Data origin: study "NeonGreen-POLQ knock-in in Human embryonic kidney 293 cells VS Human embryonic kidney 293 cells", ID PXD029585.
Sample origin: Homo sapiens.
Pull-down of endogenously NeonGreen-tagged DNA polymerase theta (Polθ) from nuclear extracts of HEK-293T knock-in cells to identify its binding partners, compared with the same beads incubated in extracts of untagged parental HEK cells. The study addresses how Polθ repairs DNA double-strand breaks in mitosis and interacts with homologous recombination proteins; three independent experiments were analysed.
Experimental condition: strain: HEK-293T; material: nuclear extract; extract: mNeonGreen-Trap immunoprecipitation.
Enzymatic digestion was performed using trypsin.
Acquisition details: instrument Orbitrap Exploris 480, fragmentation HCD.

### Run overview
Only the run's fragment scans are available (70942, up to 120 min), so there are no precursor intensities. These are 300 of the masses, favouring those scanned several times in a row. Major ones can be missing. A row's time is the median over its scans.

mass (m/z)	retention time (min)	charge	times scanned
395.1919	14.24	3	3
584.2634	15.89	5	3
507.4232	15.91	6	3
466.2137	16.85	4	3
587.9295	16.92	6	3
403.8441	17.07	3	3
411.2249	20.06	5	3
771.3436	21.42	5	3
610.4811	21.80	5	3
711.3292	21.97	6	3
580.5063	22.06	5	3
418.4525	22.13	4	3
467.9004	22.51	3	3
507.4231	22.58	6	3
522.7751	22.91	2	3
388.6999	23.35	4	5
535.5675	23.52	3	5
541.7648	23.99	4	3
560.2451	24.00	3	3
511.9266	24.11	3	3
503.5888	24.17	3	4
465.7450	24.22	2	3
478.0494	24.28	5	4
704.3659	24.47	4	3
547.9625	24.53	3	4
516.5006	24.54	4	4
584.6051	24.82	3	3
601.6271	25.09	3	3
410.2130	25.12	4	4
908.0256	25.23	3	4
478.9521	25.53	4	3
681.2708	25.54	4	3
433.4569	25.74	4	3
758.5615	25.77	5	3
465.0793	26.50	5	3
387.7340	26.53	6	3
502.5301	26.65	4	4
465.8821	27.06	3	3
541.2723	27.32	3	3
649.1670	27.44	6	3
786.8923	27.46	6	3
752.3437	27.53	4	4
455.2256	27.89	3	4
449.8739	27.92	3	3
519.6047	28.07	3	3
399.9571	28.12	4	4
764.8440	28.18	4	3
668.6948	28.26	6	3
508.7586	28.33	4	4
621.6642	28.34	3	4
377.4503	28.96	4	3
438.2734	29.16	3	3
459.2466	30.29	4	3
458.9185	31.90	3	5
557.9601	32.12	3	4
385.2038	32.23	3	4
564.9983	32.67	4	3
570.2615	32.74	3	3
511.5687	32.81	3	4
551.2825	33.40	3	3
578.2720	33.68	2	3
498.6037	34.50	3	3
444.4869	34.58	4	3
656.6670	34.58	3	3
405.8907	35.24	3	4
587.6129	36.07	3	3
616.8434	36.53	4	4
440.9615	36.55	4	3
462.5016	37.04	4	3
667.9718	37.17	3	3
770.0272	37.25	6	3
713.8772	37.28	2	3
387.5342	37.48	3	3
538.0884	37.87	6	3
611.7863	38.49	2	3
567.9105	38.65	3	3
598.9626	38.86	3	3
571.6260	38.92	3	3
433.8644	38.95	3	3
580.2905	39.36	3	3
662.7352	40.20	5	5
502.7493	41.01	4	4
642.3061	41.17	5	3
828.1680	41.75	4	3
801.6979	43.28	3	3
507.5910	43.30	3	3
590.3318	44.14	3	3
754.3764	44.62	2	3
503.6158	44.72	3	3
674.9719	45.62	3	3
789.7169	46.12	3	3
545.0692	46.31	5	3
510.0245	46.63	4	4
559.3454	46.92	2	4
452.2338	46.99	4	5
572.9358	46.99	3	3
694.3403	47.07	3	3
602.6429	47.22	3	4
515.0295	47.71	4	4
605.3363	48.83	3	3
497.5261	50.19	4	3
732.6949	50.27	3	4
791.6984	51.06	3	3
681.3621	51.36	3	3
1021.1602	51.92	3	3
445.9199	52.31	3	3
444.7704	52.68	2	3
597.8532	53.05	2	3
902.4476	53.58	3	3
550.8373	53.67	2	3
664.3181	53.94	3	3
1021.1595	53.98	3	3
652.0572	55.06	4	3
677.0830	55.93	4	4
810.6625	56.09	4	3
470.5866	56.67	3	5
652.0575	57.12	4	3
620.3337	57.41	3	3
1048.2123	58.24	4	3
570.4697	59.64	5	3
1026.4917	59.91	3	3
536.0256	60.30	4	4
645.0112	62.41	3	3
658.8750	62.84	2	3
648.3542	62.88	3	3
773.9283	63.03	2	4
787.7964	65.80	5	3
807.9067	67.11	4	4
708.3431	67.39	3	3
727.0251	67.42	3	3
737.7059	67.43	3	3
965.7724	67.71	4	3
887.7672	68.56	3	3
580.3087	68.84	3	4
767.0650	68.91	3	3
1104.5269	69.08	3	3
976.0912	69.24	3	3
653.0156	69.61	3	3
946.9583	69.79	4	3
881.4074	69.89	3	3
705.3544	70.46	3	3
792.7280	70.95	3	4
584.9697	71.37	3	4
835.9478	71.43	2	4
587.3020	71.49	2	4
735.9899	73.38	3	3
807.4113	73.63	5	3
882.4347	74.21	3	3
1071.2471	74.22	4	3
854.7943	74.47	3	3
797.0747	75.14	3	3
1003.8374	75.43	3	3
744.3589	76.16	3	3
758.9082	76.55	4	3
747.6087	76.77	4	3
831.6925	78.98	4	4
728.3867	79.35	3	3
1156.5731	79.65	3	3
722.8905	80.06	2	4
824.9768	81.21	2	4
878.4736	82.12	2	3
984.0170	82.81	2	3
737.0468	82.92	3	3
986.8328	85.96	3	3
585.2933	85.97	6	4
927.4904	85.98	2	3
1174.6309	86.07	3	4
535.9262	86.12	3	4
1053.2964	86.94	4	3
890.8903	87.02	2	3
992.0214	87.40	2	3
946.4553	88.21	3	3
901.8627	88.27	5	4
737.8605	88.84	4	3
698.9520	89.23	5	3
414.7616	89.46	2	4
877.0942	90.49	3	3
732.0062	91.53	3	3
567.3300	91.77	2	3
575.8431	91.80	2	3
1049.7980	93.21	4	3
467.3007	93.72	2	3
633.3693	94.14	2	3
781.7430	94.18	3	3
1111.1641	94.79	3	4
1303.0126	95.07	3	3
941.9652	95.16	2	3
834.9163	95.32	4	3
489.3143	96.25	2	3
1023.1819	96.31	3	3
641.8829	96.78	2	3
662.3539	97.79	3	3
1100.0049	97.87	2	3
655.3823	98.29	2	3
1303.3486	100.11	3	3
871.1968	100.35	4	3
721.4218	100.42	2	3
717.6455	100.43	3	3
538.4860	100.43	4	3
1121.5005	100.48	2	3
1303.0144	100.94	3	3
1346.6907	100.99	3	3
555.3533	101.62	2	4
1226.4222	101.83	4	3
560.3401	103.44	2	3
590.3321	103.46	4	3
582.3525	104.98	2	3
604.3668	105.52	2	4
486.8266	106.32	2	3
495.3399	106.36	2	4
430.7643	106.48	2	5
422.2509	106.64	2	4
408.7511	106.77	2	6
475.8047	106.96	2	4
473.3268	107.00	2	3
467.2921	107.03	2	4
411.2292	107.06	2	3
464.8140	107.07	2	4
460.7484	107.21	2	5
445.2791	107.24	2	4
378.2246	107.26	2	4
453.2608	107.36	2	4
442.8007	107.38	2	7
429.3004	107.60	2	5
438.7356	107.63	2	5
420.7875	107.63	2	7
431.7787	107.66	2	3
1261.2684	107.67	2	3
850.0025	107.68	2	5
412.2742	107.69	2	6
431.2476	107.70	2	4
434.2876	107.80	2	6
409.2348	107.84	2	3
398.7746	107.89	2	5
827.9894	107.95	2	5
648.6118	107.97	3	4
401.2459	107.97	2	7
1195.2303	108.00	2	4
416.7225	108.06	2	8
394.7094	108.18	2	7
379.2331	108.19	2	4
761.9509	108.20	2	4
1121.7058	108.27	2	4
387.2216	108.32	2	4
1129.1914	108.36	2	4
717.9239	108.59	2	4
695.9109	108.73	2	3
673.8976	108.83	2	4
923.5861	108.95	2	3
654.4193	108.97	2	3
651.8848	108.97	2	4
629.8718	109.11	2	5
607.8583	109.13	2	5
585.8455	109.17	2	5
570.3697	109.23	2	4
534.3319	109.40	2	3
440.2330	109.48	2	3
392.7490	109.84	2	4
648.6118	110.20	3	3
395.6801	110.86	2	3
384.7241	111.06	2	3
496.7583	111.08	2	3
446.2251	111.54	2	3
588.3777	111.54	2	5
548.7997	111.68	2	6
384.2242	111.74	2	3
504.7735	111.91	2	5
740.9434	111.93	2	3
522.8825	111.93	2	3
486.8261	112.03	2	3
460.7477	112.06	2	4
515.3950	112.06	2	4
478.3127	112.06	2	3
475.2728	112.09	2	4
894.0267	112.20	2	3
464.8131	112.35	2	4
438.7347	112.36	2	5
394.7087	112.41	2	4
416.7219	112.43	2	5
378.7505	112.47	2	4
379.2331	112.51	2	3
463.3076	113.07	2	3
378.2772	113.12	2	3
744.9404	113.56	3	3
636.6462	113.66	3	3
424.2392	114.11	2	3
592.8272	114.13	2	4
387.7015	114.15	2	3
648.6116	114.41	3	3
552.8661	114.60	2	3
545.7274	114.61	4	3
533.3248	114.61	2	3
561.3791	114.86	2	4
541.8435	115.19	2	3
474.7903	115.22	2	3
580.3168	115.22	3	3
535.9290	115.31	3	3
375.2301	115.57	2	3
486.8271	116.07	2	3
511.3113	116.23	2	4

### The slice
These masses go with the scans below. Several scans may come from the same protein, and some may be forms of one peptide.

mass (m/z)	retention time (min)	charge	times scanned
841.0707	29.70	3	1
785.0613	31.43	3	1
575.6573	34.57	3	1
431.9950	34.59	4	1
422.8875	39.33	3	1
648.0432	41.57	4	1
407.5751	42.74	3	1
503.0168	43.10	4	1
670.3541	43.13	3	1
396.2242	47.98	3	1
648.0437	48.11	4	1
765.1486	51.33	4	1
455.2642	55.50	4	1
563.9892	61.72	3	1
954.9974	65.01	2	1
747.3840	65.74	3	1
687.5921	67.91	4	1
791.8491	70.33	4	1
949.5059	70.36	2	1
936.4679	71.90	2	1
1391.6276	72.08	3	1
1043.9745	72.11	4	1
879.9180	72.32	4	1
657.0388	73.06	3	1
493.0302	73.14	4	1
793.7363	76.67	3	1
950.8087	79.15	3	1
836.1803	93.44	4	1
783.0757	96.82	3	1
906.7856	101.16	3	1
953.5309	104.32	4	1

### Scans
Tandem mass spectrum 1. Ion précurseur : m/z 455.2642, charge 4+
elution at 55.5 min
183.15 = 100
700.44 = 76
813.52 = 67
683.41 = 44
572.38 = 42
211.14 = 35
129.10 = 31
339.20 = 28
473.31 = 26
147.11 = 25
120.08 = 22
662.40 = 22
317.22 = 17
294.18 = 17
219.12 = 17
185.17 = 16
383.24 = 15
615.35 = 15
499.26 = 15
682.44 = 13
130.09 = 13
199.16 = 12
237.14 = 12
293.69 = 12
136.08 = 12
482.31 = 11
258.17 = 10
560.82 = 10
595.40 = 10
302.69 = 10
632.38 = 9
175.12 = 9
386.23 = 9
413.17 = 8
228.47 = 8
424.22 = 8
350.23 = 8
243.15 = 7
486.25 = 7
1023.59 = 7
Ranking: {"VIKDIEPGEELLVHVK": "90%"}
Protein: Histone-lysine N-methyltransferase PRDM16 (PRDM16, Q9HAZ2)
Ions assigned: y1-H2O = 129.10; y1-NH3 = 130.09; y1 = 147.11; a2 = 185.17; y3 = 383.24; y4 = 482.31; y10++ = 560.82; y5 = 595.40; y9 = 1023.59

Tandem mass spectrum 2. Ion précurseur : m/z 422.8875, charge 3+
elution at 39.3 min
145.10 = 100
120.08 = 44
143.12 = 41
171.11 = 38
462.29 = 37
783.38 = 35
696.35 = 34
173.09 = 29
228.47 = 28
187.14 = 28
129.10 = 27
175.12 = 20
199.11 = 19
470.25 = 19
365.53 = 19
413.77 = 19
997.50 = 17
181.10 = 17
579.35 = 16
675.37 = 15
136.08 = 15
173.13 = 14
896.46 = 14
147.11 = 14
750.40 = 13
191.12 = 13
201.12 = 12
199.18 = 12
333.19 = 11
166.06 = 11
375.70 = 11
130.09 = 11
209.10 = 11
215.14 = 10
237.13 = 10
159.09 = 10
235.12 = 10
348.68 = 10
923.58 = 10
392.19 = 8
Ranking: {"TAPTLSPEHWK": "99%"}
Protein: Chromosome alignment-maintaining phosphoprotein 1 (CHAMP1, Q96JM3)
Ions assigned: y1-H2O = 129.10; y1-NH3 = 130.09; a2 = 145.10; y1 = 147.11; immonium W = 159.09; b2 = 173.09; y2 = 333.19; y5++ = 348.68; y9+++ = 365.53; y6++ = 392.19; y3 = 470.25; y5 = 696.35; y6 = 783.38; y7 = 896.46; y8 = 997.50

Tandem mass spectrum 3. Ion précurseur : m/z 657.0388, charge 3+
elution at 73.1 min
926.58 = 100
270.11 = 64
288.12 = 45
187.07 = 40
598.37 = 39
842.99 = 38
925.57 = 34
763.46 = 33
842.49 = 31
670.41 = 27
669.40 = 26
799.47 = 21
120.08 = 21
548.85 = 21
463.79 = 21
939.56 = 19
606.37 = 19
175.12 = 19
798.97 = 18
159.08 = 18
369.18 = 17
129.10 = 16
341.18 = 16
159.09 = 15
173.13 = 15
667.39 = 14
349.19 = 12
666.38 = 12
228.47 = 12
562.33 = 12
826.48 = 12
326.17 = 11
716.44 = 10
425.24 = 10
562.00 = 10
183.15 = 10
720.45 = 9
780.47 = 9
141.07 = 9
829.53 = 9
Ranking: {"ADVSAWKDLFVPRPVLR": "99%"}
Protein: ATP-dependent RNA helicase DDX24 (DDX24, Q9GZR7)
Ions assigned: immonium F = 120.08; a2 = 159.08; immonium W = 159.09; y1 = 175.12; b2 = 187.07; y9++ = 548.85; y14+++ = 562.00; y14+++ isotope = 562.33; y10++ = 606.37; y11++ = 670.41; y6-NH3 = 720.45; y12++ = 763.46; y13++ = 798.97; y13++ isotope = 799.47; y14++ = 842.49; y14++ isotope = 842.99

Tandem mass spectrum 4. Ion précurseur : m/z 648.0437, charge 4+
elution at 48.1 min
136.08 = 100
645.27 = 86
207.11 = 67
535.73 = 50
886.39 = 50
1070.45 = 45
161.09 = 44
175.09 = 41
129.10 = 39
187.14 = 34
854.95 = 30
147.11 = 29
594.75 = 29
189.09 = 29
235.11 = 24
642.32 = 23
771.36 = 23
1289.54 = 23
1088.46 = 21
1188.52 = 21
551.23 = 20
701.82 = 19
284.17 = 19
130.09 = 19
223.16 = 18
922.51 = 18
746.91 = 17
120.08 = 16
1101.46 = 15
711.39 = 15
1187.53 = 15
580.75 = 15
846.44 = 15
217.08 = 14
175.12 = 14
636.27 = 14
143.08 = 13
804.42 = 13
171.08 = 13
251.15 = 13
Ranking: not identified

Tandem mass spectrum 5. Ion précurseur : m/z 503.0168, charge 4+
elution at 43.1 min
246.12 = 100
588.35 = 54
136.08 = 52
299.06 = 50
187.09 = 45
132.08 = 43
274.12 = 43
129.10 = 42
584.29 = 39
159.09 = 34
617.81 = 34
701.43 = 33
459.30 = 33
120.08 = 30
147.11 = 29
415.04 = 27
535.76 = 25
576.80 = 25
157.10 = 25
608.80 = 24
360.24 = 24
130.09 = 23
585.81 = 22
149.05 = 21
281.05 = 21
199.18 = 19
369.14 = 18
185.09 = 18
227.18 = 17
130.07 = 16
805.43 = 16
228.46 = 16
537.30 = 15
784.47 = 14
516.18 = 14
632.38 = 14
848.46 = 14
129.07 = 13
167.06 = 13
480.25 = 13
Ranking: {"SPAGSPELRKPSGSPDLWK": "60%"}
Protein: Chromosome alignment-maintaining phosphoprotein 1 (CHAMP1, Q96JM3), if the peptide is right
Ions assigned: y1-H2O = 129.10; y1-NH3 = 130.09; y1 = 147.11; a2 = 157.10; immonium W = 159.09; b2 = 185.09; y14+++ = 537.30; y14++ = 805.43
Another precursor seems to contribute: SWEEQM(ox)IEVGRK, charge 3, m/z 503.24; its peaks: b2 = 274.12; y3 = 360.24; y4 = 459.30; y5 = 588.35; y6 = 701.43; y7 = 848.46

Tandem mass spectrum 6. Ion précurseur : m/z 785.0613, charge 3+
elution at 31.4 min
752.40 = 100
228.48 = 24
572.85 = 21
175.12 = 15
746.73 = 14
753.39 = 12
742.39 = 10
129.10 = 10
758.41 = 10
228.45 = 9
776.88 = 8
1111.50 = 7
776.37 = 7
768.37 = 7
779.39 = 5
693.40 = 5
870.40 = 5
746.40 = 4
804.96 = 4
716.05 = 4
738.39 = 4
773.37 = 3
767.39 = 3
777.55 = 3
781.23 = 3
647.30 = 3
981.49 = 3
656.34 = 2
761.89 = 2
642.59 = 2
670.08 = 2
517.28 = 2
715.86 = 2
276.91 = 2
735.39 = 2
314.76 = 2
Ranking: no reliable match

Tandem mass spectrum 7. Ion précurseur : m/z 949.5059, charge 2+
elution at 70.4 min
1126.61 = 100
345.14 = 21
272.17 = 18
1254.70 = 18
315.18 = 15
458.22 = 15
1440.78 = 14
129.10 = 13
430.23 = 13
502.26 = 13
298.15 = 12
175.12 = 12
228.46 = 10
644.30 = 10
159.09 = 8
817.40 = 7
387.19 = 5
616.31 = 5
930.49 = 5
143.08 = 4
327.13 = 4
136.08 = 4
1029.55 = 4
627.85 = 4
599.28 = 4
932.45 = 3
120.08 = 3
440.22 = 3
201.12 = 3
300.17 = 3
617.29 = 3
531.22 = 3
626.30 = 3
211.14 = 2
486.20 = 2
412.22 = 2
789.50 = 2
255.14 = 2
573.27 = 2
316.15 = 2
Ranking: {"AASDIWKPVLSIDTEPR": "99%"}
Protein: Chromosome alignment-maintaining phosphoprotein 1 (CHAMP1, Q96JM3)
Ions assigned: b2 = 143.08; immonium W = 159.09; y1 = 175.12; internal-LS = 201.12; y2-NH3 = 255.14; y2 = 272.17; internal-IW = 300.17; internal-WK = 315.18; internal-SDI = 316.15; b4-H2O = 327.13; b4 = 345.14; internal-ASDI = 387.19; a5 = 430.23; b5-H2O = 440.22; b5 = 458.22; y4 = 502.26; y5-H2O = 599.28; a6 = 616.31; y5 = 617.29; b6-H2O = 626.30; y11++ = 627.85; b6 = 644.30; y7 = 817.40; y8 = 930.49; y9 = 1029.55; y10 = 1126.61; y11 = 1254.70; y12 = 1440.78

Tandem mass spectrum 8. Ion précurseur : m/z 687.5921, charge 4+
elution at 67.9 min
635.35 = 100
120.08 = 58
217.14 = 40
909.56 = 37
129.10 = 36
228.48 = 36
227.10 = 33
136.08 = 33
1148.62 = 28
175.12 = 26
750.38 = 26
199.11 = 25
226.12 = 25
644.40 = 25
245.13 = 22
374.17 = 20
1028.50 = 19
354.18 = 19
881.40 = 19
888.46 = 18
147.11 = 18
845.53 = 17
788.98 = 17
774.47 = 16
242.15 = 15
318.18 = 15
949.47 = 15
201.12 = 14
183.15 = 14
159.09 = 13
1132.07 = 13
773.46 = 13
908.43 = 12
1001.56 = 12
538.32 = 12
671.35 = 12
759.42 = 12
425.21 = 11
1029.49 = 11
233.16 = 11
Ranking: {"MPQQPPLHYAKPSPFFMDPIYSR": "90%"}
Protein: Histone-lysine N-methyltransferase PRDM16 (PRDM16, Q9HAZ2)
Ions assigned: immonium F = 120.08; immonium Y = 136.08; y1 = 175.12; y5++ = 318.18; internal-PQQ = 354.18; y3 = 425.21; y5 = 635.35; y6 = 750.38; y19++ = 1132.07
Another precursor seems to contribute: PEFLEDPSVLTK, charge 2, m/z 687.86; its peaks: y1 = 147.11; b2 = 227.10; b3 = 374.17; y7 = 759.42; y8 = 888.46; y9 = 1001.56; y10 = 1148.62

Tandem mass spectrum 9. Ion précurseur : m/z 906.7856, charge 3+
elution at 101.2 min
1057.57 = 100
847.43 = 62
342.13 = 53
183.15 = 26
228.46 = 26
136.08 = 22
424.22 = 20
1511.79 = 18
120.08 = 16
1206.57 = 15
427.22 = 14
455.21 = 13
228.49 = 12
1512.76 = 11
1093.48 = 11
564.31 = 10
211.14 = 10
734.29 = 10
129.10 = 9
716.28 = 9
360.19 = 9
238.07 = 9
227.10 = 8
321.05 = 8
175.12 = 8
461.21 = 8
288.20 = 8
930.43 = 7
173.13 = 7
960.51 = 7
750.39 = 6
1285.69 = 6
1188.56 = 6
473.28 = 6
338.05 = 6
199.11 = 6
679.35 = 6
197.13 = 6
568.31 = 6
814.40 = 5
Ranking: {"EGSPYEAPVYIPEDIPIPADFELR isolated at M+1": "99%"}
Protein: Histone-lysine N-methyltransferase PRDM16 (PRDM16, Q9HAZ2)
Ions assigned: immonium F = 120.08; immonium Y = 136.08; y1 = 175.12; internal-IP-CO = 183.15; internal-PV = 197.13; internal-PE-CO = 199.11; internal-IP = 211.14; internal-PE = 227.10; y2 = 288.20; internal-PED = 342.13; internal-PVY = 360.19; y7++ = 424.22; internal-PYEA = 461.21; internal-PVYI = 473.28; y4 = 564.31; y5 = 679.35; b7-H2O = 716.28; b7 = 734.29; y6 = 750.39; y7 = 847.43; b9 = 930.43; y8 = 960.51; y9 = 1057.57; b10 = 1093.48; b11-H2O = 1188.56; b11 = 1206.57; y11 = 1285.69; y13 = 1511.79

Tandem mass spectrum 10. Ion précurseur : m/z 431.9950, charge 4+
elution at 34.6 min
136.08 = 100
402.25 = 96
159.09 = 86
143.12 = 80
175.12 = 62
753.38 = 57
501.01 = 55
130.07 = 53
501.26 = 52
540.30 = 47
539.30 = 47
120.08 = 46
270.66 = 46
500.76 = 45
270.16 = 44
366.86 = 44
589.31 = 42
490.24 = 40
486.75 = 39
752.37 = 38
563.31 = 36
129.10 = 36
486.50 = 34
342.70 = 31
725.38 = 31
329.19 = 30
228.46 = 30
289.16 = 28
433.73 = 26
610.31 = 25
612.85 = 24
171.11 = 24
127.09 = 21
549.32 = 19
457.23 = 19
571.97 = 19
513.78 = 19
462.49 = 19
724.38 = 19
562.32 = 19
Ranking: {"M(ox)LNRRPEIVVATPGR": "90%"}
Protein: ATP-dependent RNA helicase DDX24 (DDX24, Q9GZR7)
Ions assigned: y1 = 175.12; y3 = 329.19; b7++ = 457.23; b8++ = 513.78; b9++ = 563.31; b10++ = 612.85
Another precursor seems to contribute: AFRDVYHLNR, charge 3, m/z 430.89; its peaks: y2 = 289.16; y3 = 402.25; b4 = 490.24; y4 = 539.30; b5 = 589.31; b6 = 752.37

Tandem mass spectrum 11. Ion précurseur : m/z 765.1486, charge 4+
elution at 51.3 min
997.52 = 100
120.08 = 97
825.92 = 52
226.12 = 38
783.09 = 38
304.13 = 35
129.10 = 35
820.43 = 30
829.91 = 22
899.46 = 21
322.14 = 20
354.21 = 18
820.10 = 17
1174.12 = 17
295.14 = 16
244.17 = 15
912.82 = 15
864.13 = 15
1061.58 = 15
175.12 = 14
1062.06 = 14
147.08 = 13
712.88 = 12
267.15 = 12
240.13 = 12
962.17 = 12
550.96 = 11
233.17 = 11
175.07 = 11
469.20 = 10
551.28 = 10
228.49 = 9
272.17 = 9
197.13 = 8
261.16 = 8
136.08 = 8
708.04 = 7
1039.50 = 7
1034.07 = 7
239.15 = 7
Ranking: {"SSFFIEPQKPVFPETRKPGPSGPSESPK": "90%"}
Protein: Chromosome alignment-maintaining phosphoprotein 1 (CHAMP1, Q96JM3)
Ions assigned: immonium F = 120.08; y1-H2O = 129.10; a2 = 147.08; b2 = 175.07; internal-PV = 197.13; internal-PQ = 226.12; internal-FI-CO = 233.17; y2 = 244.17; internal-FI = 261.16; internal-FF-CO = 267.15; internal-FF = 295.14; b3-H2O = 304.13; b3 = 322.14; internal-PQK = 354.21; b4 = 469.20; y16+++ = 550.96; y20+++ = 708.04; y14++ = 712.88; y22+++ = 783.09; y16++ = 825.92; y17++ = 899.46; y25+++ = 912.82; y19++ = 997.52; y11 = 1039.50; y20++ = 1061.58; y22++ = 1174.12

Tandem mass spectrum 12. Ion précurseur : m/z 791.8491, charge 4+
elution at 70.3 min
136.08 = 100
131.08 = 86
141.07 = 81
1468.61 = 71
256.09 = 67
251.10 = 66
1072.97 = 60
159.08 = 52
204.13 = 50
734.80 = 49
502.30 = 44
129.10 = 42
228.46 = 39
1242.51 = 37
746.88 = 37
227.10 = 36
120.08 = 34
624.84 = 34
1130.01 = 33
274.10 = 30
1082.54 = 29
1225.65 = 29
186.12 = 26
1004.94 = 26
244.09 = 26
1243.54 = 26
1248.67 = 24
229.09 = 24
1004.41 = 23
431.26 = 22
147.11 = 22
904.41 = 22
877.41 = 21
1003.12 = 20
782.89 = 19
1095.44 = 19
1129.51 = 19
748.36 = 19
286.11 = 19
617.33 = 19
Ranking: {"GTDYENVQIHMGTIHPEFCDEMDAGGLGK": "99%"}
Protein: Chromosome alignment-maintaining phosphoprotein 1 (CHAMP1, Q96JM3)
Ions assigned: immonium F = 120.08; y1-H2O = 129.10; a2 = 131.08; immonium Y = 136.08; b2-H2O = 141.07; y1 = 147.11; b2 = 159.08; y2-H2O = 186.12; y2 = 204.13; internal-PE = 227.10; internal-EN = 244.09; b3-H2O = 256.09; b3 = 274.10; y5 = 431.26; y6 = 502.30; y7 = 617.33; y14++ = 734.80; y8 = 748.36; y9 = 877.41; y20++ = 1072.97; y11 = 1095.44; y21++ = 1129.51; y21++ isotope = 1130.01; y12 = 1242.51; y14 = 1468.61

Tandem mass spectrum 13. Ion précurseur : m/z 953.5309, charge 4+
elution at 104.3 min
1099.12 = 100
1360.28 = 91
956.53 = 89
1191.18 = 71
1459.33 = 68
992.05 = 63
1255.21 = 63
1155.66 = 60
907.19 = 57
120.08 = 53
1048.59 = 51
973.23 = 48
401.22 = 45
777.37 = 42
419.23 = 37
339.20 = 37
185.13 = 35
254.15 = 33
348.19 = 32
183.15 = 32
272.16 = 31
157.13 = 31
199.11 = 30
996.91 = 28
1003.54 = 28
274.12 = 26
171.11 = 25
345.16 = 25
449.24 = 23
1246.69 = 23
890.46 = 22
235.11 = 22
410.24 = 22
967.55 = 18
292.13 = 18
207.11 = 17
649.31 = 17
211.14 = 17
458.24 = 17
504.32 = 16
Ranking: {"ALSFLGFSAPTPIQALTLAPAIRDKLDILGAAETGSGK": "99%"}
Protein: ATP-dependent RNA helicase DDX24 (DDX24, Q9GZR7)
Ions assigned: immonium F = 120.08; a2 = 157.13; internal-LG = 171.11; internal-PI-CO = 183.15; b2 = 185.13; internal-PT = 199.11; internal-SF-CO = 207.11; internal-PI = 211.14; internal-SF = 235.11; b3-H2O = 254.15; b3 = 272.16; internal-GFS-H2O = 274.12; internal-GFS = 292.13; internal-PIQ = 339.20; y4 = 348.19; b4-H2O = 401.22; internal-PIQA = 410.24; b4 = 419.23; y5 = 449.24; y7 = 649.31; y9 = 777.37; y10 = 890.46; y27+++ = 907.19; y19++ = 956.53; y29+++ = 973.23; y20++ = 992.05; y30+++ = 996.91; y11 = 1003.54; y21++ = 1048.59; y22++ = 1099.12; y23++ = 1155.66; y24++ = 1191.18; y25-NH3++ = 1246.69; y25++ = 1255.21; y27++ = 1360.28; y29++ = 1459.33

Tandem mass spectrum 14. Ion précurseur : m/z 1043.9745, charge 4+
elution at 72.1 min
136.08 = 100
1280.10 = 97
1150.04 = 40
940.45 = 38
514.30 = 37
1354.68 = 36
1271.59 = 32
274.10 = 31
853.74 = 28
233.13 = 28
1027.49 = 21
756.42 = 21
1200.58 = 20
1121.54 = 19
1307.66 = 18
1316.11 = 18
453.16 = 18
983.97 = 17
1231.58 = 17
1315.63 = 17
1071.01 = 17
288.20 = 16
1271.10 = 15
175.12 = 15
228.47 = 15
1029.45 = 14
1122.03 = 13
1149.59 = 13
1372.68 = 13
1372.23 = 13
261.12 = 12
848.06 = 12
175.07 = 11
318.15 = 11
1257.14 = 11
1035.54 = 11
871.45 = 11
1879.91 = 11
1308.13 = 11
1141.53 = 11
Ranking: {"SSYDLGYTAAYTSYAPYGTSSSPANNEPEKEDLEPEIR": "90%"}
Protein: Homeobox protein DLX-2 (DLX2, Q07687)
Ions assigned: immonium Y = 136.08; b2 = 175.07; y1 = 175.12; internal-PY-CO = 233.13; internal-PY = 261.12; y2 = 288.20; internal-PYG = 318.15; b4 = 453.16; y4 = 514.30; y6 = 756.42; y23+++ = 853.74; y7 = 871.45; y16++ = 940.45; y17++ = 983.97; y18++ = 1027.49; b10 = 1029.45; y19++ = 1071.01; y20++ = 1121.54; y21-NH3++ = 1141.53; y21++ = 1150.04; y22++ = 1231.58; y23-H2O++ = 1271.10; y23-NH3++ = 1271.59; y23++ = 1280.10; y24++ = 1315.63; y11 = 1354.68; y16 = 1879.91

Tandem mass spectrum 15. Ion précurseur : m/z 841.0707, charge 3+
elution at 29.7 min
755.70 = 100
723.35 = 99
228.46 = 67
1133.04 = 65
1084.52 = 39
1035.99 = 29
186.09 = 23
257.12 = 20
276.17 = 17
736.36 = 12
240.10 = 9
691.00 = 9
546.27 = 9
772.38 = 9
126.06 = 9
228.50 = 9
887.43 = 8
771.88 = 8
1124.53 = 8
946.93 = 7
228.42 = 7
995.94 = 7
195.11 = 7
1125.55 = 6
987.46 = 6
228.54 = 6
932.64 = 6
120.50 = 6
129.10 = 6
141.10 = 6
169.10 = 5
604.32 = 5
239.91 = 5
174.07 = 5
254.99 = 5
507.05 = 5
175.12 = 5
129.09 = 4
Ranking: {"NAAPPPSNTEAPPGETRTEAGAETR": "90%"}
Protein: ATP-dependent RNA helicase DDX24 (DDX24, Q9GZR7)
Ions assigned: y1 = 175.12; b2 = 186.09; b3-NH3 = 240.10; b3 = 257.12; y2 = 276.17; y10++ = 546.27; y14++ = 736.36; y22+++ = 755.70; y15++ = 771.88; y15++ isotope = 772.38; y19++ = 987.46; y20++ = 1035.99; y21++ = 1084.52; y22-NH3++ = 1124.53; y22++ = 1133.04

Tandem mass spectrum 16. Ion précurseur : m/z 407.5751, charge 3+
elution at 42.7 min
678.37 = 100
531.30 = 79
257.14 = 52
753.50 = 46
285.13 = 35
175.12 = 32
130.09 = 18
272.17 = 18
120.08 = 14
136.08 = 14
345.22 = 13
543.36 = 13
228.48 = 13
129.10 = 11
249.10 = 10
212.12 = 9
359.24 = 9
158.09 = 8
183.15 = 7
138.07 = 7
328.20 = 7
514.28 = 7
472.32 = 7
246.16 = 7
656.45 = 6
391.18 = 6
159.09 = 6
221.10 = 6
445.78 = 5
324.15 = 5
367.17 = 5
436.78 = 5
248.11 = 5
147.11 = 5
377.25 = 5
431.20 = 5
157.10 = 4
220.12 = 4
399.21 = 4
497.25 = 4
Ranking: {"TTQHPLALLAR": "99%"}
Protein: Serine/threonine-protein kinase TAO2 (TAOK2, Q9UL54)
Ions assigned: y1-NH3 = 158.09; y1 = 175.12; y2 = 246.16; y3 = 359.24; internal-TQH = 367.17; y7++ = 377.25; y8++ = 445.78; y4 = 472.32; y5 = 543.36; y6 = 656.45; y7 = 753.50

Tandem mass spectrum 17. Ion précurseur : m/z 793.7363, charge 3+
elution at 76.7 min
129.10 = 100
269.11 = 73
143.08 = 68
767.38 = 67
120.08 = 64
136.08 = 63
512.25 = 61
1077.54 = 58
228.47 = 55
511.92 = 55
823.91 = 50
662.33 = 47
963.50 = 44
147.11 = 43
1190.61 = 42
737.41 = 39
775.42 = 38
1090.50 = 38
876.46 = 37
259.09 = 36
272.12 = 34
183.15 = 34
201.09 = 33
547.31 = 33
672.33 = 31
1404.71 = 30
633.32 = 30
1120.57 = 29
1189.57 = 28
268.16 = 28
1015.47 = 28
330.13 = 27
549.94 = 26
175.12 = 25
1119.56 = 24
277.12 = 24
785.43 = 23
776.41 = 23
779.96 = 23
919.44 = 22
Ranking: {"AAEEAFEVKDVLNSTLDSEALK": "99%"}
Protein: Histone-lysine N-methyltransferase PRDM16 (PRDM16, Q9HAZ2)
Ions assigned: immonium F = 120.08; y1-H2O = 129.10; b2 = 143.08; y1 = 147.11; b3 = 272.12; internal-AEE = 330.13; y5 = 547.31; y6 = 662.33; y7 = 775.42; y8 = 876.46; y9 = 963.50; y10 = 1077.54; b10 = 1090.50; b11 = 1189.57; y13 = 1404.71

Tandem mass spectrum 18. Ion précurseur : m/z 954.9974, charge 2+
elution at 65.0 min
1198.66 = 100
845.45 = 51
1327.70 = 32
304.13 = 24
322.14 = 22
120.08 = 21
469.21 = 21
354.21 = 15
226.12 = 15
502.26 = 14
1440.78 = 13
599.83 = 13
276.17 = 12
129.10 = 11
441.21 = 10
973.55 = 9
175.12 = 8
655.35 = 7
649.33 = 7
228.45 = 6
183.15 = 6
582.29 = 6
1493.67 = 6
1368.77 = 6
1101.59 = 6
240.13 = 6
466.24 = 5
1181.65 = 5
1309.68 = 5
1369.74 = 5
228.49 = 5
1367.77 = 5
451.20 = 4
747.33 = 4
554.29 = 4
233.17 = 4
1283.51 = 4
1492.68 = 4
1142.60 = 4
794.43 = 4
Compared with scan 11, this peptide measures about 1148.59 Da lighter. The peaks in common include that scan's b3 and b4. Moved by the same mass, divided by the ion's charge: scan 11's y22++ to 599.83 (y10++ here).
Ranking: {"SSFFIEPQKPVFPETR": "99%"}
Protein: Chromosome alignment-maintaining phosphoprotein 1 (CHAMP1, Q96JM3)
Ions assigned: immonium F = 120.08; y1 = 175.12; internal-PQ = 226.12; y2 = 276.17; b3-H2O = 304.13; b3 = 322.14; internal-PQK = 354.21; a4 = 441.21; b4-H2O = 451.20; b4 = 469.21; y4 = 502.26; a5 = 554.29; b5 = 582.29; y10++ = 599.83; y5 = 649.33; y11-H2O++ = 655.35; y13++ = 794.43; y7 = 845.45; y8 = 973.55; y10 = 1198.66; y11-H2O = 1309.68; y11 = 1327.70; y12 = 1440.78

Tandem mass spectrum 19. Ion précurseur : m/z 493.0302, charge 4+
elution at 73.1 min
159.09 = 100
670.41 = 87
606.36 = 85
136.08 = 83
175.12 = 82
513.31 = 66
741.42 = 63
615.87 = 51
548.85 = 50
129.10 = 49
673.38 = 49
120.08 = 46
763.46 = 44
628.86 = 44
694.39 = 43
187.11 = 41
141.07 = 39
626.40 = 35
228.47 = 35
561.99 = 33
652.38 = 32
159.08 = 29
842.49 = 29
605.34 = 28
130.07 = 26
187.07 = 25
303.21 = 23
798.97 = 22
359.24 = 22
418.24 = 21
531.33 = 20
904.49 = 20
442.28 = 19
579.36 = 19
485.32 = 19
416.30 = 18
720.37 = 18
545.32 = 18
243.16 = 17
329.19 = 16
Same neutral mass as scan 3, at another charge and at about the same time. The peaks in common include that scan's y1, y9++, y10++, y11++, y12++, y13++, y14++ and y14+++.
Ranking: {"ADVSAWKDLFVPRPVLR": "99%"}
Protein: ATP-dependent RNA helicase DDX24 (DDX24, Q9GZR7)
Ions assigned: immonium F = 120.08; a2 = 159.08; immonium W = 159.09; y1 = 175.12; b2 = 187.07; internal-VS = 187.11; y9++ = 548.85; y14+++ = 561.99; y10++ = 606.36; y11++ = 670.41; y12++ = 763.46; y13++ = 798.97; y14++ = 842.49

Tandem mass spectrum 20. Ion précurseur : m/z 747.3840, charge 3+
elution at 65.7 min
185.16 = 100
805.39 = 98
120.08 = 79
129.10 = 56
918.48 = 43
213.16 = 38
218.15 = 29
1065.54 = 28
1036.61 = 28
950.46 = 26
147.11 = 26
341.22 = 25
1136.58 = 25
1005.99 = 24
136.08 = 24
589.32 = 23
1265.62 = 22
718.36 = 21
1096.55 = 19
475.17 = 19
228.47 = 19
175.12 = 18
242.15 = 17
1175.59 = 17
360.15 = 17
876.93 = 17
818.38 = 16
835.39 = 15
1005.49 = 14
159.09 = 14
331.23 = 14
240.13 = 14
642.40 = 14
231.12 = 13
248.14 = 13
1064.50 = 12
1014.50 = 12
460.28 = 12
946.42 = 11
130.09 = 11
Ranking: {"VLQFTEEKEAFISEEEIAK": "99%"}
Protein: Chromosome alignment-maintaining phosphoprotein 1 (CHAMP1, Q96JM3)
Ions assigned: immonium F = 120.08; y1-H2O = 129.10; y1-NH3 = 130.09; y1 = 147.11; a2 = 185.16; b2 = 213.16; y2 = 218.15; internal-LQ = 242.15; y3 = 331.23; b3 = 341.22; y4 = 460.28; internal-SEEE = 475.17; y7 = 805.39; y15++ = 876.93; y8 = 918.48; y16++ = 950.46; y17-H2O++ = 1005.49; y17-NH3++ = 1005.99; y17++ = 1014.50; y9 = 1065.54; y10 = 1136.58; b10 = 1175.59; y11 = 1265.62

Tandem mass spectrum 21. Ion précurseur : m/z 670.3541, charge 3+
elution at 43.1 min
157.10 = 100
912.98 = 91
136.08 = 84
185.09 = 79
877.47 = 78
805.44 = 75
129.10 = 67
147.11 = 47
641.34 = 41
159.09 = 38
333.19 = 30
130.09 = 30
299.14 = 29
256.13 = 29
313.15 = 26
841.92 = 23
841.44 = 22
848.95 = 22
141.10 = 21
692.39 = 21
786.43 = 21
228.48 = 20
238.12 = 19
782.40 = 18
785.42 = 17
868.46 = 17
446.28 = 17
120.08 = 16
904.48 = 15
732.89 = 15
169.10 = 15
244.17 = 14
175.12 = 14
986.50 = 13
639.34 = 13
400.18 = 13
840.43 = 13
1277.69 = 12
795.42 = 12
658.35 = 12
Ranking: {"SPAGSPELRKPSGSPDLWK": "99%"}
Protein: Chromosome alignment-maintaining phosphoprotein 1 (CHAMP1, Q96JM3)
Ions assigned: y1-H2O = 129.10; y1-NH3 = 130.09; internal-PA-CO = 141.10; y1 = 147.11; a2 = 157.10; immonium W = 159.09; internal-PA = 169.10; b2 = 185.09; b3-H2O = 238.12; b3 = 256.13; b4 = 313.15; y2 = 333.19; b5 = 400.18; y3 = 446.28; y18+++ = 641.34; y12++ = 692.39; b16++ = 782.40; y14++ = 805.44; y15++ = 848.95; y16-H2O++ = 868.46; y16++ = 877.47; y17++ = 912.98; y9 = 986.50

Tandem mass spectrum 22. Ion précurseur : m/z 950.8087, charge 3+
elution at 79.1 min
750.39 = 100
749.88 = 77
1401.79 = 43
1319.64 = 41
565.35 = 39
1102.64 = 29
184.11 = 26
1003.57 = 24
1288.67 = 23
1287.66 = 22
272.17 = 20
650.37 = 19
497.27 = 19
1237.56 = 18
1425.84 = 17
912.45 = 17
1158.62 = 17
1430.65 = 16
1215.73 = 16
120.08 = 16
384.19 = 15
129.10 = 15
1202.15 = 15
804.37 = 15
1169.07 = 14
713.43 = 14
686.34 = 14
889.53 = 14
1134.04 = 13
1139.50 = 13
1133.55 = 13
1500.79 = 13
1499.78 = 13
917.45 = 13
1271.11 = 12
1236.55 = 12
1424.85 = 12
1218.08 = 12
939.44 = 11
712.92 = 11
Ranking: {"SALFSESQKAVELGDELQIDAIDDQK isolated at M+1": "60%"}
Protein: Chromosome alignment-maintaining phosphoprotein 1 (CHAMP1, Q96JM3), if the peptide is right
Ions assigned: immonium F = 120.08; y1-H2O = 129.10; y7 = 804.37; y8 = 917.45; y10 = 1158.62; y11 = 1287.66; y11 isotope = 1288.67

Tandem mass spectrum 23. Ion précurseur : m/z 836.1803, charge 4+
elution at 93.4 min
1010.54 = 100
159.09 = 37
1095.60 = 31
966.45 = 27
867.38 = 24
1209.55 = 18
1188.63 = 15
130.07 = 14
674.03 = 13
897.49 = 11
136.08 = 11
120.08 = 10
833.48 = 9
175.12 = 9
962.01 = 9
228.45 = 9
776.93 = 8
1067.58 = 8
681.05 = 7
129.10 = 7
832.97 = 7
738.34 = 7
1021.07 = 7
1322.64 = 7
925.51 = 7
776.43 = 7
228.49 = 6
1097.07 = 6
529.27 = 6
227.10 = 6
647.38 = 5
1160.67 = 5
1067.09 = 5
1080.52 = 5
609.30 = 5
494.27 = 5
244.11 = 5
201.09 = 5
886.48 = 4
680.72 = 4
Ranking: {"HGSLVDEEVWGLPEEIEELRVPSLVPQER": "99%"}
Protein: Serine/threonine-protein kinase TAO2 (TAOK2, Q9UL54)
Ions assigned: immonium W = 159.09; y1 = 175.12; internal-PE = 227.10; internal-WG = 244.11; b5 = 494.27; y4 = 529.27; b6 = 609.30; y11++ = 647.38; y17+++ = 674.03; b7 = 738.34; y13++ = 776.43; y13++ isotope = 776.93; y14++ = 832.97; y14++ isotope = 833.48; b8 = 867.38; y15++ = 897.49; y8 = 925.51; y16++ = 962.01; b9 = 966.45; y17++ = 1010.54; y18++ = 1067.09; y18++ isotope = 1067.58; y19++ = 1095.60; y20++ = 1188.63; b11 = 1209.55; b12 = 1322.64

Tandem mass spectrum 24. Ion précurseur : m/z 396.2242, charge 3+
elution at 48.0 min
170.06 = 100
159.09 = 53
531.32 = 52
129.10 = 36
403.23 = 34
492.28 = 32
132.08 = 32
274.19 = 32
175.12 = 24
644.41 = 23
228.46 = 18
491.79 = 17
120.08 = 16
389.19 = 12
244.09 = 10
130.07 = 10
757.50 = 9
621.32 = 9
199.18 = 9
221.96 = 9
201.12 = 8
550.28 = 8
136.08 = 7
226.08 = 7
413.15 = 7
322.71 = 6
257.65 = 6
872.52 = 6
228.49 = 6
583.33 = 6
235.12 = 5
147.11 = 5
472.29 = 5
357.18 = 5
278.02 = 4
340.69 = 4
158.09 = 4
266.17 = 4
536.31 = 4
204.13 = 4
Ranking: {"WQDIIKEVR": "99%"}
Protein: Serine/threonine-protein kinase TAO2 (TAOK2, Q9UL54)
Ions assigned: y1-NH3 = 158.09; immonium W = 159.09; y1 = 175.12; internal-QD = 244.09; y4-NH3++ = 257.65; y4++ = 266.17; y2 = 274.19; y5++ = 322.71; internal-QDI = 357.18; y3 = 403.23; b3-NH3 = 413.15; y8-H2O++ = 491.79; y8-NH3++ = 492.28; y4 = 531.32; y5 = 644.41; y6 = 757.50; y7 = 872.52

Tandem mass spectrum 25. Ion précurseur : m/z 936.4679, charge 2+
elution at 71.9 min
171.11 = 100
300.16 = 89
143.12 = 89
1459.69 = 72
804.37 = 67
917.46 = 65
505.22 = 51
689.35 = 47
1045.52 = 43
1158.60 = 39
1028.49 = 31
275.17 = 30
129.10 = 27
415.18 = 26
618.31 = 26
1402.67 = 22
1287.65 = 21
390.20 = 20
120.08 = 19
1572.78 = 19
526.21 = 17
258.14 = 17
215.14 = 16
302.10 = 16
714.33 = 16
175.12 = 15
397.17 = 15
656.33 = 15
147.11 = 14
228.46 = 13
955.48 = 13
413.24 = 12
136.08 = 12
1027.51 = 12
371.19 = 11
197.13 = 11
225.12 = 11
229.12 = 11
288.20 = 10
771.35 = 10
Ranking: {"AVELGDELQIDAIDDQK": "99%"}
Protein: Chromosome alignment-maintaining phosphoprotein 1 (CHAMP1, Q96JM3)
Ions assigned: y1-H2O = 129.10; a2 = 143.12; y1 = 147.11; b2 = 171.11; internal-VE = 229.12; y2-NH3 = 258.14; y2 = 275.17; b3 = 300.16; internal-GDE = 302.10; internal-ELQ = 371.19; y3 = 390.20; b4 = 413.24; internal-ELGD = 415.18; y4 = 505.22; y5 = 618.31; y6 = 689.35; b7 = 714.33; y7 = 804.37; y8 = 917.46; b9 = 955.48; y9-H2O = 1027.51; y9-NH3 = 1028.49; y9 = 1045.52; y10 = 1158.60; y11 = 1287.65; y12 = 1402.67; y13 = 1459.69; y14 = 1572.78

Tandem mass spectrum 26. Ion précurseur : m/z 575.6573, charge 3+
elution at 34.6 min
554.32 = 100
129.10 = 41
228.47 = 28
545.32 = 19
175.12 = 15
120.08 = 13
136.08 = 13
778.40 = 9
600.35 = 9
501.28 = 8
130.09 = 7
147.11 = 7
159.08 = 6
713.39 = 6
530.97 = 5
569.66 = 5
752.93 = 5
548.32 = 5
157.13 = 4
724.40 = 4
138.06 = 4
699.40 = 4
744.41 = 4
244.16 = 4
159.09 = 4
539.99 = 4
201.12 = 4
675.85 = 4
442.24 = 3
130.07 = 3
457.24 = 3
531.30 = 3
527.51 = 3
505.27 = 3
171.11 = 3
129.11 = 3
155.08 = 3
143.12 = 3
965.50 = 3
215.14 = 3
Ranking: {"M(ox)LNRRPEIVVATPGR": "90%"}
Protein: ATP-dependent RNA helicase DDX24 (DDX24, Q9GZR7)
Ions assigned: immonium R = 129.11; y1 = 175.12; b7++ = 457.24; y5 = 501.28; b8-NH3++ = 505.27; p-CH4SO+++ = 554.32; p-H2O+++ = 569.66; y6 = 600.35; y13-NH3++ = 724.40

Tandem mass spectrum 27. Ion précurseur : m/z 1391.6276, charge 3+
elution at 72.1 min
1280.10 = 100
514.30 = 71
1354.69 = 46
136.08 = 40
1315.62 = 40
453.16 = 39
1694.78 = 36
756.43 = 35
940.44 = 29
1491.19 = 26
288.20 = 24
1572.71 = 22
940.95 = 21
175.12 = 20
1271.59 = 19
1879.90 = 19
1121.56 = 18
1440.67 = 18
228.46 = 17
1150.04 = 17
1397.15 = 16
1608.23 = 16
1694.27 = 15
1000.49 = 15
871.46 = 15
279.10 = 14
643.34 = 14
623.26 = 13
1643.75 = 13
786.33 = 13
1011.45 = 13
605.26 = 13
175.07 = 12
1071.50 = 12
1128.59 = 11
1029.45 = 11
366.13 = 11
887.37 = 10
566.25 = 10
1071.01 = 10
Same neutral mass as scan 14, in a different charge state and at about the same time. Recurring here: that scan's y6, y7, y11, y16, y19++, y21++, y23++ and y24++.
Ranking: {"SSYDLGYTAAYTSYAPYGTSSSPANNEPEKEDLEPEIR": "99%"}
Protein: Homeobox protein DLX-2 (DLX2, Q07687)
Ions assigned: immonium Y = 136.08; b2 = 175.07; y1 = 175.12; internal-YD = 279.10; y2 = 288.20; internal-SYD = 366.13; b4 = 453.16; y4 = 514.30; b5 = 566.25; b6-H2O = 605.26; b6 = 623.26; y5 = 643.34; y6 = 756.43; b7 = 786.33; y7 = 871.46; b8 = 887.37; y8 = 1000.49; b10-H2O = 1011.45; b10 = 1029.45; y19++ = 1071.01; y9 = 1128.59; y21++ = 1150.04; y23-NH3++ = 1271.59; y23++ = 1280.10; y24++ = 1315.62; y11 = 1354.69; y25++ = 1397.15; y26++ = 1440.67; y27++ = 1491.19; y28++ = 1572.71; y29++ = 1608.23; y30++ = 1643.75; y31++ = 1694.27; y14-NH3 = 1694.78; y16 = 1879.90

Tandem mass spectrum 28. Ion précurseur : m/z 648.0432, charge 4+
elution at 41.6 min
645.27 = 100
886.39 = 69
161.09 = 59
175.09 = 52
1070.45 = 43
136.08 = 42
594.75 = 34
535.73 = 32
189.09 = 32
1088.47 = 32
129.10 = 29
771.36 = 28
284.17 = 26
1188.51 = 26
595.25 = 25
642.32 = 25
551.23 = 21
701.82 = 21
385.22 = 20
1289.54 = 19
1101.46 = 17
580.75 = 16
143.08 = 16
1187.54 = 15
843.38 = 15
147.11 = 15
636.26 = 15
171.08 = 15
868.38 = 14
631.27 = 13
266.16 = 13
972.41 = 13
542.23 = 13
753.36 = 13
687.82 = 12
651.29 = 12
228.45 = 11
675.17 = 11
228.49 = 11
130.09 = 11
Ranking: {"SLLSHEFQDETDTEEETLYSSK isolated at M+1": "45%"}
Protein: Carboxypeptidase D (CPD, O75976), if the peptide is right
Ions assigned: y1-H2O = 129.10; y1-NH3 = 130.09; immonium Y = 136.08; y1 = 147.11; y3++ = 161.09; y11++ = 651.29; b12++ = 701.82

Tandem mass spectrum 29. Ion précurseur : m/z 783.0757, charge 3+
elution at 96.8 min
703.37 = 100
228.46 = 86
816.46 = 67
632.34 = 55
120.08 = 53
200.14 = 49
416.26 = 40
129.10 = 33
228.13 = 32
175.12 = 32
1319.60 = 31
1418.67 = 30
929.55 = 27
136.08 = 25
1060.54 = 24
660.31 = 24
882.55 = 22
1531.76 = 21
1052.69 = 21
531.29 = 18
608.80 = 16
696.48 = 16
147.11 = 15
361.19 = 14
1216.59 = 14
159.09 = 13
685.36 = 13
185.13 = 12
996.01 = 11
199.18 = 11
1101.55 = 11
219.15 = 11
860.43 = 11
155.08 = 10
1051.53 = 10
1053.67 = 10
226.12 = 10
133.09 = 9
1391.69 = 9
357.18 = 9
Ranking: {"NLEQFARLEDCVLLATDVAAR": "99%"}
Protein: ATP-dependent RNA helicase DDX24 (DDX24, Q9GZR7)
Ions assigned: immonium F = 120.08; y1 = 175.12; internal-LA = 185.13; a2 = 200.14; b2 = 228.13; b3 = 357.18; y4 = 416.26; y5 = 531.29; b10++ = 608.80; y6 = 632.34; b11++ = 660.31; y7-H2O = 685.36; y7 = 703.37; y8 = 816.46; y9 = 929.55; y18++ = 996.01; b19++ = 1051.53; y19++ = 1060.54; b9 = 1101.55; b10 = 1216.59; b11 = 1319.60; b12 = 1418.67; b13 = 1531.76

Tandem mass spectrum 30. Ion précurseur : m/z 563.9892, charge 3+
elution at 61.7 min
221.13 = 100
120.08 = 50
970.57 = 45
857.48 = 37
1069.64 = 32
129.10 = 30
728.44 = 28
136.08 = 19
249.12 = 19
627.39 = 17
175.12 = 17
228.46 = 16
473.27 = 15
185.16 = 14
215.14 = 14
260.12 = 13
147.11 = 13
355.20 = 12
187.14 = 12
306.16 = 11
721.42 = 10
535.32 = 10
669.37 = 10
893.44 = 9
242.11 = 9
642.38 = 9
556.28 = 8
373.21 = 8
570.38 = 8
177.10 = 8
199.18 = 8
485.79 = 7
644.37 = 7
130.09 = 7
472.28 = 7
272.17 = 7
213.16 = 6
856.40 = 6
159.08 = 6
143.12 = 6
Ranking: {"TFSATIVIETGPLKGR": "99%"}
Protein: DNA/RNA-binding protein KIN17 (KIN, O60870)
Ions assigned: immonium F = 120.08; internal-SA = 159.08; y1 = 175.12; internal-IV-CO = 185.16; internal-TI-CO = 187.14; internal-IV = 213.16; internal-TI = 215.14; a2 = 221.13; internal-SAT-H2O = 242.11; b2 = 249.12; internal-SAT = 260.12; internal-SATI = 373.21; y9++ = 485.79; y10++ = 535.32; y5 = 570.38; y6 = 627.39; y12++ = 642.38; y14++ = 721.42; y7 = 728.44; y8 = 857.48; y9 = 970.57; y10 = 1069.64

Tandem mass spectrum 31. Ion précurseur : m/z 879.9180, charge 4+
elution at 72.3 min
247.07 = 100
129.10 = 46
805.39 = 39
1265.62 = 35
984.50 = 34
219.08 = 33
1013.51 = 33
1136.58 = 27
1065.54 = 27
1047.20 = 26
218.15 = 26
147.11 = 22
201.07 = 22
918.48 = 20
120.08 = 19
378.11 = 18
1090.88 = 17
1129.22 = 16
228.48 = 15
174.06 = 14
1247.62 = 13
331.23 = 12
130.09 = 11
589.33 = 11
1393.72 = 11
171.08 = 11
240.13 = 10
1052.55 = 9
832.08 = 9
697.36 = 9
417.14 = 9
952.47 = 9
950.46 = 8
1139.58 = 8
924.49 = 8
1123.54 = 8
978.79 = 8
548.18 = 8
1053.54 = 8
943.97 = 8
Relative to scan 20, the neutral mass is about 1276.51 Da heavier. The peaks in common include that scan's y2, y3, y7, y8, y9, y10, y11 and y16++.
Ranking: {"MDMTSPEQSRNVLQFTEEKEAFISEEEIAK": "99%"}
Protein: Chromosome alignment-maintaining phosphoprotein 1 (CHAMP1, Q96JM3)
Ions assigned: immonium F = 120.08; y1-H2O = 129.10; y1-NH3 = 130.09; y1 = 147.11; y2 = 218.15; a2 = 219.08; b2 = 247.07; y3 = 331.23; b3 = 378.11; b5-H2O = 548.18; y12++ = 697.36; y7 = 805.39; y8 = 918.48; y16++ = 950.46; y25+++ = 984.50; y26+++ = 1013.51; y27+++ = 1047.20; y9 = 1065.54; y28+++ = 1090.88; y29+++ = 1129.22; y10 = 1136.58; y11-H2O = 1247.62; y11 = 1265.62; y12 = 1393.72

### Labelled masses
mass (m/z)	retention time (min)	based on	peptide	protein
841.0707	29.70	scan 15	NAAPPPSNTEAPPGETRTEAGAETR	DDX24
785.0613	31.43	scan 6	no label	-
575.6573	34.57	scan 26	M(ox)LNRRPEIVVATPGR	DDX24
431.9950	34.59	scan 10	M(ox)LNRRPEIVVATPGR	DDX24
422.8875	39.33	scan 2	TAPTLSPEHWK	CHAMP1
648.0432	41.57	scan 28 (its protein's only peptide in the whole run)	SLLSHEFQDETDTEEETLYSSK isolated at M+1 (only a guess)	CPD, if the peptide is right (rests on one peptide)
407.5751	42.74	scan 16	TTQHPLALLAR	TAOK2
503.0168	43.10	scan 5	SPAGSPELRKPSGSPDLWK (uncertain)	CHAMP1, if the peptide is right
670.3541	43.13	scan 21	SPAGSPELRKPSGSPDLWK	CHAMP1
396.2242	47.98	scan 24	WQDIIKEVR	TAOK2
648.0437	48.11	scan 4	no label	-
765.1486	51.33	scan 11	SSFFIEPQKPVFPETRKPGPSGPSESPK	CHAMP1
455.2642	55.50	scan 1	VIKDIEPGEELLVHVK	PRDM16
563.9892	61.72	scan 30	TFSATIVIETGPLKGR	KIN
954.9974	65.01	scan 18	SSFFIEPQKPVFPETR	CHAMP1
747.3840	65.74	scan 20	VLQFTEEKEAFISEEEIAK	CHAMP1
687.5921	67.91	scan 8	MPQQPPLHYAKPSPFFMDPIYSR	PRDM16
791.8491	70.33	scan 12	GTDYENVQIHMGTIHPEFCDEMDAGGLGK	CHAMP1
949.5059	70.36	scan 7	AASDIWKPVLSIDTEPR	CHAMP1
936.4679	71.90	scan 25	AVELGDELQIDAIDDQK	CHAMP1
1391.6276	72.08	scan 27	SSYDLGYTAAYTSYAPYGTSSSPANNEPEKEDLEPEIR	DLX2
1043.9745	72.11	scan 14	SSYDLGYTAAYTSYAPYGTSSSPANNEPEKEDLEPEIR	DLX2
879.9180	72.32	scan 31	MDMTSPEQSRNVLQFTEEKEAFISEEEIAK	CHAMP1
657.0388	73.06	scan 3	ADVSAWKDLFVPRPVLR	DDX24
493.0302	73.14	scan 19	ADVSAWKDLFVPRPVLR	DDX24
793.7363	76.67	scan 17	AAEEAFEVKDVLNSTLDSEALK	PRDM16
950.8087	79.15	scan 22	SALFSESQKAVELGDELQIDAIDDQK isolated at M+1 (uncertain)	CHAMP1, if the peptide is right
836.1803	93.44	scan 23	HGSLVDEEVWGLPEEIEELRVPSLVPQER	TAOK2
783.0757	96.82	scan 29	NLEQFARLEDCVLLATDVAAR	DDX24
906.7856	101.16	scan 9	EGSPYEAPVYIPEDIPIPADFELR isolated at M+1	PRDM16
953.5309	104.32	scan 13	ALSFLGFSAPTPIQALTLAPAIRDKLDILGAAETGSGK	DDX24

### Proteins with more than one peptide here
- Scans 1, 8, 9 and 17: 4 peptides of Histone-lysine N-methyltransferase PRDM16 (PRDM16, Q9HAZ2). These scans cover residues 64-87, 196-211, 847-869 and 1201-1222 of its 1276 residues.
- Scans 2, 7, 11, 12, 18, 20, 21, 25 and 31: 9 peptides of Chromosome alignment-maintaining phosphoprotein 1 (CHAMP1, Q96JM3). These scans cover residues 23-51, 400-410, 432-450, 482-526, 575-591 and 671-700 of its 812 residues. Scans 5 and 22 may belong here too.
- Scans 3, 10, 13, 15, 19, 26 and 29: 5 peptides of ATP-dependent RNA helicase DDX24 (DDX24, Q9GZR7). These scans cover residues 189-243, 262-286, 433-447 and 629-649 of its 859 residues.
- Scans 16, 23 and 24: 3 peptides of Serine/threonine-protein kinase TAO2 (TAOK2, Q9UL54). These scans cover residues 70-78, 831-859 and 1139-1149 of its 1235 residues.